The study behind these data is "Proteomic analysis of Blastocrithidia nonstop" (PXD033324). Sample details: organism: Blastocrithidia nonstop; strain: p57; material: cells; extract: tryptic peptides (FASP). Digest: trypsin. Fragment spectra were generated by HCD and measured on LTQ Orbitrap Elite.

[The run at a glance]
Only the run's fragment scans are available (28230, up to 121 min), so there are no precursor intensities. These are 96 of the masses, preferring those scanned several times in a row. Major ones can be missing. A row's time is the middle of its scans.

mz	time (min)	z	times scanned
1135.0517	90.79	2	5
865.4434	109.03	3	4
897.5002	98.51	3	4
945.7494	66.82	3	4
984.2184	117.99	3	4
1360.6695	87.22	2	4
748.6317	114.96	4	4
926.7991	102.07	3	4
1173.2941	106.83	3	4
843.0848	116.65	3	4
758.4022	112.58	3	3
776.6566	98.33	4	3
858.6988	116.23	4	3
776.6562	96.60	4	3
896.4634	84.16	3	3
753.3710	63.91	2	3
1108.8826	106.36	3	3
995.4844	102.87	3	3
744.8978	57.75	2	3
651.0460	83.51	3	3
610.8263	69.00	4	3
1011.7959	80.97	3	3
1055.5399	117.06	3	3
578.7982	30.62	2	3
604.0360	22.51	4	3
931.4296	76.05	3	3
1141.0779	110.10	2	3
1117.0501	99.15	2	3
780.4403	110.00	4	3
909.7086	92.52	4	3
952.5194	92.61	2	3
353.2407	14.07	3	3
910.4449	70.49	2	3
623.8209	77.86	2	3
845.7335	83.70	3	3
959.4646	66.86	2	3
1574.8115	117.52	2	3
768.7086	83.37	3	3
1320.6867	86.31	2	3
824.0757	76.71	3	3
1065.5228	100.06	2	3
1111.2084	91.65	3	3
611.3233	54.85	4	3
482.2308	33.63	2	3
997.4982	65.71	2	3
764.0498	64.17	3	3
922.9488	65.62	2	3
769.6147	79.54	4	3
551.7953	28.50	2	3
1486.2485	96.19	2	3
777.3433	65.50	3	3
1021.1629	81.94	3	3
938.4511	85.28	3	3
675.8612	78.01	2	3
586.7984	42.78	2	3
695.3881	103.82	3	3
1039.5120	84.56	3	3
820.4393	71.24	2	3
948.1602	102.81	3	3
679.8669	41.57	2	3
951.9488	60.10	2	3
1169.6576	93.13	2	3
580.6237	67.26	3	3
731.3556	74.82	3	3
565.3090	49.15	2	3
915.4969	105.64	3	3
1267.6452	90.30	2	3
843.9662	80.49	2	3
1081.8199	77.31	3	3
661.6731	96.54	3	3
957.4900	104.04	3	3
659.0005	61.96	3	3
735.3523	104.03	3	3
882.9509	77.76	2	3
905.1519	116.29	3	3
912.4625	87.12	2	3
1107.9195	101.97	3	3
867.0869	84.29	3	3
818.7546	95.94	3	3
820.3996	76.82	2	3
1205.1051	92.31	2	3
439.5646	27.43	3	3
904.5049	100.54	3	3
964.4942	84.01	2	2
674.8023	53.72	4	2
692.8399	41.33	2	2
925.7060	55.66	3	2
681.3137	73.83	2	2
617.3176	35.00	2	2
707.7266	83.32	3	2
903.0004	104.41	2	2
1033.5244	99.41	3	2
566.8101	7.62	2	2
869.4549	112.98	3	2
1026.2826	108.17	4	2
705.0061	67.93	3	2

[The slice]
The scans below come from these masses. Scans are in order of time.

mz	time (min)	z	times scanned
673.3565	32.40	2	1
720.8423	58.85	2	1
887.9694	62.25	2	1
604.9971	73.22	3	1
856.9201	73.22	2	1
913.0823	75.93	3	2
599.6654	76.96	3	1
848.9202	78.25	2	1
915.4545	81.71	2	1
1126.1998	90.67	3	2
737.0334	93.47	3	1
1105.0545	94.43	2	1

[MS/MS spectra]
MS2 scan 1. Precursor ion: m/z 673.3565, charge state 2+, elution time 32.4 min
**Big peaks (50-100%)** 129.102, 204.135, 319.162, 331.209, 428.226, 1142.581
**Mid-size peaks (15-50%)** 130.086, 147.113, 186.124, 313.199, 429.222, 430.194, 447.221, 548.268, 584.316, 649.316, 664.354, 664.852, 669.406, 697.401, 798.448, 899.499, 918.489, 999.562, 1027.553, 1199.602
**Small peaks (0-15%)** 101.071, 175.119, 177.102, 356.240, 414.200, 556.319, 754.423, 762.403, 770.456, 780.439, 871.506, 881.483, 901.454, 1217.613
What each peak is: 147.113 [y1 +K], 204.135 [y2 +G], 319.162 [y3 +D], 447.221 [y4 +Q], 548.268 [y5 +T], 649.316 [y6 +T], 762.403 [y7 +I], 918.489 [y9 +GV], 313.199 [b3 +VGR], 428.226 [b4 +D], 584.316 [b6 +GV], 697.401 [b7 +I], 798.448 [b8 +T], 899.499 [b9 +T], 1027.553 [b10 +Q], 1142.581 [b11 +D], 1199.602 [b12 +G], 130.086 [y1-NH3], 186.124 [y2-H2O], 430.194 [y4-NH3], 780.439 [b8-H2O], 881.483 [b9-H2O], 129.102 [a2], 556.319 [a6], 669.406 [a7], 770.456 [a8], 871.506 [a9], 999.562 [a10], 664.354 [p-H2O++], 101.071 [imm. Q], 664.852 [p-H2O++ isotope]
Possible peptides: {"VGRDGVITTQDGK": "very strong"}

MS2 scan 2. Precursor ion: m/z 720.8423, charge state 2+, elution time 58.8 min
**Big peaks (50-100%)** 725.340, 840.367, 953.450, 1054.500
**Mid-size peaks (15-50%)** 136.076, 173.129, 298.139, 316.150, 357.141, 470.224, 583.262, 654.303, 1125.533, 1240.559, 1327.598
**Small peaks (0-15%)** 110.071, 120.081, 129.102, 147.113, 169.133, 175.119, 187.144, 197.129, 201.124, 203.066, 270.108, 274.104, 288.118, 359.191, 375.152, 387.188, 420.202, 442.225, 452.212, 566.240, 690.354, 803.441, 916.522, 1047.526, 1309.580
What each peak is: 175.119 [y1 +R], 420.202 [y4 +GGM], 583.262 [y5 +Y], 654.303 [y6 +A], 725.340 [y7 +A], 840.367 [y8 +D], 953.450 [y9 +I], 1054.500 [y10 +T], 1125.533 [y11 +A], 1240.559 [y12 +D], 1327.598 [y13 +S], 201.124 [b2 +LS], 316.150 [b3 +D], 387.188 [b4 +A], 566.240 [y5-NH3], 1309.580 [y13-H2O], 298.139 [b3-H2O], 470.224 [b5-H2O], 173.129 [a2], 359.191 [a4], 203.066 [internal SD], 270.108 [internal DAT-H2O], 274.104 [internal SDA], 288.118 [internal DAT], 375.152 [internal SDAT], 136.076 [imm. Y]
Possible peptides: {"LSDATIDAAYGGMR": "very strong"}

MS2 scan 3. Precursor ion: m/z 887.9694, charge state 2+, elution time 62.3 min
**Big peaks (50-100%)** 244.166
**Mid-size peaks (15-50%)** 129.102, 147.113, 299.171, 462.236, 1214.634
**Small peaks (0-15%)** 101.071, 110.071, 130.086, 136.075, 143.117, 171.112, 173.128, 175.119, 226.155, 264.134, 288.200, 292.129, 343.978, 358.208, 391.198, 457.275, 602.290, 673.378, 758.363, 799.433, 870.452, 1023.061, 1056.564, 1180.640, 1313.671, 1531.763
What each peak is: 147.113 [y1 +K], 244.166 [y2 +P], 358.208 [y3 +N], 457.275 [y4 +V], 799.433 [y7 +ENV], 1056.564 [y10 +GTV], 1214.634 [y12 +SA], 171.112 [b2 +AV], 299.171 [b3 +Q], 462.236 [b4 +Y], 1531.763 [b15], 129.102 [y1-H2O], 130.086 [y1-NH3], 226.155 [y2-H2O], 143.117 [a2], 264.134 [internal QY-CO], 292.129 [internal QY], 391.198 [internal VQY], 101.071 [imm. Q], 136.075 [imm. Y]
Possible peptides: {"AVQYVSAGTVENVVNPK": "very strong"}

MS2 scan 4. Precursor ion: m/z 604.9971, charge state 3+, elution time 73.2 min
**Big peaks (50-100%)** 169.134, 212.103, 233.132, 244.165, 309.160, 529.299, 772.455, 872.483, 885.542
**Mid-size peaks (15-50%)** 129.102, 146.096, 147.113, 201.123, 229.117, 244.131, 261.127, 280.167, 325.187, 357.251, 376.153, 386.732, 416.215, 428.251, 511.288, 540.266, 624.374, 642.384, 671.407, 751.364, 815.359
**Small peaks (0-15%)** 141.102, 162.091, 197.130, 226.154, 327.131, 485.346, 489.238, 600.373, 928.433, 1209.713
What each peak is: 147.113 [y1 +K], 244.165 [y2 +P], 357.251 [y3 +L], 485.346 [y4 +K], 600.373 [y5 +D], 671.407 [y6 +A], 772.455 [y7 +T], 386.732 [y7++], 885.542 [y8 +L], 1209.713 [y11 +PNI], 261.127 [b2 +M[+15.9949]L], 376.153 [b3 +N[+0.9840]], 489.238 [b4 +L], 815.359 [b7 +DPN], 928.433 [b8 +I], 129.102 [y1-H2O], 226.154 [y2-H2O], 197.130 [b2-CH4SO], 540.266 [b5-CH4SO], 751.364 [b7-CH4SO], 233.132 [a2], 201.123 [internal LN[+0.9840]-CO], 212.103 [internal PN], 229.117 [internal LN[+0.9840]], 244.131 [internal DK], 325.187 [internal PNI], 327.131 [internal DPN], 416.215 [internal TADK], 428.251 [internal ADKL]
Possible peptides: {"M[+15.9949]LN[+0.9840]LDPNILTADKLPK": "very strong"}

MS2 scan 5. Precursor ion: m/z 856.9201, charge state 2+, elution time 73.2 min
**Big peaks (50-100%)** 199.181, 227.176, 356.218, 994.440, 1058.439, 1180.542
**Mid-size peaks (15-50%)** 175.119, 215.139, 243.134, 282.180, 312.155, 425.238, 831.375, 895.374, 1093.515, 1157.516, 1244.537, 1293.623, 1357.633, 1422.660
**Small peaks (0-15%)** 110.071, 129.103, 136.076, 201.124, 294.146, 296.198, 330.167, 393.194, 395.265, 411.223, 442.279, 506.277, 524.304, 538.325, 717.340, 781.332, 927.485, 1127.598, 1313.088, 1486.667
What each peak is: 175.119 [y1 +R], 393.194 [y3 +AM[+15.9949]], 506.277 [y4 +L], 781.332 [y6 +C[+57.0215]D], 895.374 [y7 +N], 1058.439 [y8 +Y], 1157.516 [y9 +V], 1244.537 [y10 +S], 1357.633 [y11 +L], 1486.667 [y12 +E], 227.176 [b2 +LL], 356.218 [b3 +E], 442.279 [y4-CH4SO], 717.340 [y6-CH4SO], 831.375 [y7-CH4SO], 994.440 [y8-CH4SO], 1093.515 [y9-CH4SO], 1180.542 [y10-CH4SO], 1293.623 [y11-CH4SO], 1422.660 [y12-CH4SO], 538.325 [b5-H2O], 199.181 [a2], 201.124 [internal LS], 215.139 [internal LE-CO], 243.134 [internal LE], 312.155 [internal ELS-H2O], 330.167 [internal ELS], 136.076 [imm. Y]
Possible peptides: {"LLELSVYNC[+57.0215]DLAM[+15.9949]R": "very strong"}

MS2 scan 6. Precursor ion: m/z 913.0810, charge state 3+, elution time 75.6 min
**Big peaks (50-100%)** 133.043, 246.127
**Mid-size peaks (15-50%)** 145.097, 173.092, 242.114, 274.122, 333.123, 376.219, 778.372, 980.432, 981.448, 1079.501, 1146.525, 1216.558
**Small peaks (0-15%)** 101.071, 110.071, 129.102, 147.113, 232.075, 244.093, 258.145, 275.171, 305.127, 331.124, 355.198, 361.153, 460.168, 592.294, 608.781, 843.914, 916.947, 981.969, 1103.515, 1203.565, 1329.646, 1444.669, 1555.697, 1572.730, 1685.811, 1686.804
What each peak is: 147.113 [y1 +K], 275.171 [y2 +Q], 376.219 [y3 +T], 592.294 [y5 +SE], 778.372 [y6 +W], 980.432 [y8 +SD], 1079.501 [y9 +V], 1216.558 [y10 +H], 608.781 [y10++], 1329.646 [y11 +L], 1444.669 [y12 +D], 1572.730 [y13 +Q], 1685.811 [y14 +I], 916.947 [y15++ +F], 1146.525 [y19++], 173.092 [b2 +TA], 333.123 [b3 +C[+57.0215]], 129.102 [y1-H2O], 258.145 [y2-NH3], 1555.697 [y13-NH3], 145.097 [a2], 305.127 [a3], 232.075 [internal AC[+57.0215]], 244.093 [internal NE], 246.127 [internal C[+57.0215]L-CO], 274.122 [internal C[+57.0215]L], 331.124 [internal SNE], 361.153 [internal C[+57.0215]LS], 460.168 [internal SNEE], 101.071 [imm. Q], 110.071 [imm. H], 133.043 [imm. C(cam)], 1686.804 [y14 isotope]
Possible peptides: {"TAC[+57.0215]LSNEEFIQDLHVSDWSETQK": "very strong"}

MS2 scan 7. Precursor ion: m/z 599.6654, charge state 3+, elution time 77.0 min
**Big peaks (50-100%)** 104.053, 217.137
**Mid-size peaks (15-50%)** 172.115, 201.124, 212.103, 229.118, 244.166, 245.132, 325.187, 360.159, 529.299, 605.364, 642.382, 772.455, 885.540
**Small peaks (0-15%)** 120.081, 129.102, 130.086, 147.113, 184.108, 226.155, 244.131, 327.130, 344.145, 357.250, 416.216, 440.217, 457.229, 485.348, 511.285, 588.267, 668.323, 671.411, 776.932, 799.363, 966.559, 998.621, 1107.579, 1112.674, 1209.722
Relative to scan 4, the neutral mass is about 16.00 Da lighter. Shared peaks include that scan's y1, y2, y3, y4, y6, y7, y8 and y11. Shifted by that mass: that scan's b2 to 245.132, b3 to 360.159, b7 to 799.363.
What each peak is: 147.113 [y1 +K], 244.166 [y2 +P], 357.250 [y3 +L], 485.348 [y4 +K], 671.411 [y6 +AD], 772.455 [y7 +T], 885.540 [y8 +L], 998.621 [y9 +I], 1112.674 [y10 +N], 1209.722 [y11 +P], 605.364 [y11++], 776.932 [y14++ +N[+0.9840]LD], 245.132 [b2 +ML], 360.159 [b3 +N[+0.9840]], 588.267 [b5 +LD], 799.363 [b7 +PN], 129.102 [y1-H2O], 130.086 [y1-NH3], 226.155 [y2-H2O], 217.137 [a2], 184.108 [internal PN-CO], 201.124 [internal LN[+0.9840]-CO], 212.103 [internal PN], 229.118 [internal LN[+0.9840]], 244.131 [internal DK], 325.187 [internal PNI], 327.130 [internal DPN], 344.145 [internal N[+0.9840]LD], 416.216 [internal TADK], 440.217 [internal LDPN], 457.229 [internal LN[+0.9840]LD], 104.053 [imm. M]
Possible peptides: {"MLN[+0.9840]LDPNILTADKLPK": "very strong"}

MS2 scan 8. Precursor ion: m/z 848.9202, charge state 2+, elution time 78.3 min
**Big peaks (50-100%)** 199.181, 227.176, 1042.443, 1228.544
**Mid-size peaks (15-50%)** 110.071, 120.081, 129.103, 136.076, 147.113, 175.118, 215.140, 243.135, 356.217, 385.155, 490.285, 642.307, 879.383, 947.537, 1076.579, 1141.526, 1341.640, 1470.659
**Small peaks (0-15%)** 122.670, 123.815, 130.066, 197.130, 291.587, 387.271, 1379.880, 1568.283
Compared with scan 5, the neutral mass is about 16.00 Da lighter. Recurring here: that scan's b2, b3 and y1. Shifted by that mass: scan 5's y4 to 490.285, y7 to 879.383, y8 to 1042.443, y9 to 1141.526, y10 to 1228.544.
What each peak is: 175.118 [y1 +R], 490.285 [y4 +LAM], 879.383 [y7 +NC[+57.0215]D], 1042.443 [y8 +Y], 1141.526 [y9 +V], 1228.544 [y10 +S], 1341.640 [y11 +L], 1470.659 [y12 +E], 227.176 [b2 +LL], 356.217 [b3 +E], 199.181 [a2], 215.140 [internal LE-CO], 243.135 [internal LE], 136.076 [imm. Y]
Possible peptides: {"LLELSVYNC[+57.0215]DLAMR": "very strong"}

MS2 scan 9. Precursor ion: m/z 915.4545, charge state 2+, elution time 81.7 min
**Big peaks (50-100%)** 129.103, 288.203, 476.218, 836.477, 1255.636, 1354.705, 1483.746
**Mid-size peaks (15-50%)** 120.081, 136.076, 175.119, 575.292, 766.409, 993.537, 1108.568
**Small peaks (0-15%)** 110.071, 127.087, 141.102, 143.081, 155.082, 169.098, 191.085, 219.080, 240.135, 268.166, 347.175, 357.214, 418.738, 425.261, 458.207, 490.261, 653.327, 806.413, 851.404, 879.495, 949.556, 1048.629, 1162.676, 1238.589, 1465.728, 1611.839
What each peak is: 175.119 [y1 +R], 288.203 [y2 +L], 490.261 [y4 +SD], 653.327 [y5 +Y], 766.409 [y6 +L], 879.495 [y7 +I], 993.537 [y8 +N], 1108.568 [y9 +D], 1255.636 [y10 +F], 1354.705 [y11 +V], 1483.746 [y12 +E], 1611.839 [y13 +K], 219.080 [b2 +SM], 347.175 [b3 +K], 476.218 [b4 +E], 575.292 [b5 +V], 1465.728 [y12-H2O], 458.207 [b4-H2O], 191.085 [a2], 357.214 [internal KEV], 120.081 [imm. F], 136.076 [imm. Y]
Possible peptides: {"SMKEVFDNILYSDLR": "very strong"}

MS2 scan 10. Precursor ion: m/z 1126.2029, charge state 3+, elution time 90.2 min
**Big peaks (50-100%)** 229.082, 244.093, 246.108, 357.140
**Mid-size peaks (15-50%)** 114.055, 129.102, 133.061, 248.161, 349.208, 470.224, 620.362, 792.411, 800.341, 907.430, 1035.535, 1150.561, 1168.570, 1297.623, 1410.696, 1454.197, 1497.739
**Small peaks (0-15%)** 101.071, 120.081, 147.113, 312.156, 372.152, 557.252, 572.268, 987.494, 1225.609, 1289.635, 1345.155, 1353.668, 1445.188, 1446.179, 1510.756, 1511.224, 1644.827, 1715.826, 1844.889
What each peak is: 147.113 [y1 +K], 248.161 [y2 +T], 349.208 [y3 +T], 620.362 [y6 +GTI], 792.411 [y8 +GD], 907.430 [y9 +D], 1035.535 [y10 +K], 1150.561 [y11 +D], 1297.623 [y12 +F], 1410.696 [y13 +L], 1497.739 [y14 +S], 1644.827 [y15 +F], 1844.889 [y17 +EA], 1168.570 [y21++], 1353.668 [y24++ +EQI], 1454.197 [y26++ +SN], 1510.756 [y27++ +L], 114.055 [b1 +[+42.0106]-A], 229.082 [b2 +D], 357.140 [b3 +Q], 470.224 [b4 +L], 557.252 [b5 +S], 800.341 [b7 +NE], 129.102 [y1-H2O], 1345.155 [y24-NH3++], 1445.188 [y26-H2O++], 244.093 [internal DQ], 372.152 [internal NEQ], 101.071 [imm. Q], 120.081 [imm. F]
Possible peptides: {"[+42.0106]-ADQLSNEQISEFKEAFSLFDKDGDGTITTK": "very strong"}

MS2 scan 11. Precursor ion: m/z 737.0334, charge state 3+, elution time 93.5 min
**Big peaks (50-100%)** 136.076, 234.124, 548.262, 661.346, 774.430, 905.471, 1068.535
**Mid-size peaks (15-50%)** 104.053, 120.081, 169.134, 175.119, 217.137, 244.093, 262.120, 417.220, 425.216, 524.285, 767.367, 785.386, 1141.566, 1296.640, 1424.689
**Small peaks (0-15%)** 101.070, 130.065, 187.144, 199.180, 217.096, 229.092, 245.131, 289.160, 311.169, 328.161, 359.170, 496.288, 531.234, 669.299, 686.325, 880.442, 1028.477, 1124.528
What each peak is: 175.119 [y1 +R], 289.160 [y2 +N], 417.220 [y3 +Q], 548.262 [y4 +M], 661.346 [y5 +L], 774.430 [y6 +L], 905.471 [y7 +M], 1068.535 [y8 +Y], 1296.640 [y10 +DL], 1424.689 [y11 +Q], 262.120 [b2 +NF], 359.170 [b3 +P], 686.325 [b6 +VNN], 785.386 [b7 +V], 1028.477 [b9 +QD], 1141.566 [b10 +L], 531.234 [y4-NH3], 669.299 [b6-NH3], 1124.528 [b10-NH3], 234.124 [a2], 217.137 [internal ML-CO], 229.092 [internal NN], 244.093 [internal QD], 245.131 [internal ML], 311.169 [internal PVN], 328.161 [internal VNN], 425.216 [internal PVNN], 524.285 [internal PVNNV], 101.070 [imm. Q], 104.053 [imm. M], 120.081 [imm. F], 136.076 [imm. Y]
Possible peptides: {"NFPVNNVQDLYMLLMQNR": "very strong"}

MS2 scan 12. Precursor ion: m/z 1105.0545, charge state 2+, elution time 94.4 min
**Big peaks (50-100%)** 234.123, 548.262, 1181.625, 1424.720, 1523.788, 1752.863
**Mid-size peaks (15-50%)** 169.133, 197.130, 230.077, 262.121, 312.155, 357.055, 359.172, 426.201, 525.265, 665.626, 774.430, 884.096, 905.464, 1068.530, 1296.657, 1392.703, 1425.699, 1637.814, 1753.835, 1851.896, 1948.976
Same neutral mass as scan 11, at another charge. The peaks in common include scan 11's b2, b3, y4, y6, y7, y8 and y10.
What each peak is: 548.262 [y4], 774.430 [y6 +LL], 905.464 [y7 +M], 1068.530 [y8 +Y], 1181.625 [y9 +L], 1296.657 [y10 +D], 1424.720 [y11 +Q], 1523.788 [y12 +V], 1637.814 [y13 +N], 262.121 [b2 +NF], 359.172 [b3 +P], 234.123 [a2], 169.133 [internal PV-CO], 197.130 [internal PV]
Possible peptides: {"NFPVNNVQDLYMLLMQNR": "strong"}

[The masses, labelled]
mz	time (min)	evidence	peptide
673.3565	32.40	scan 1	VGRDGVITTQDGK
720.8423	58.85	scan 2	LSDATIDAAYGGMR
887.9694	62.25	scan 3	AVQYVSAGTVENVVNPK
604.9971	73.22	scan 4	M[+15.9949]LN[+0.9840]LDPNILTADKLPK
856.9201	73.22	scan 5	LLELSVYNC[+57.0215]DLAM[+15.9949]R
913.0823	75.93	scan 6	TAC[+57.0215]LSNEEFIQDLHVSDWSETQK
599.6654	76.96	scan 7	MLN[+0.9840]LDPNILTADKLPK
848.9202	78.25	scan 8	LLELSVYNC[+57.0215]DLAMR
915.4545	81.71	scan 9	SMKEVFDNILYSDLR
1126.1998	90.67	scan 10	[+42.0106]-ADQLSNEQISEFKEAFSLFDKDGDGTITTK
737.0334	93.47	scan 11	NFPVNNVQDLYMLLMQNR
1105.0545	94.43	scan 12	NFPVNNVQDLYMLLMQNR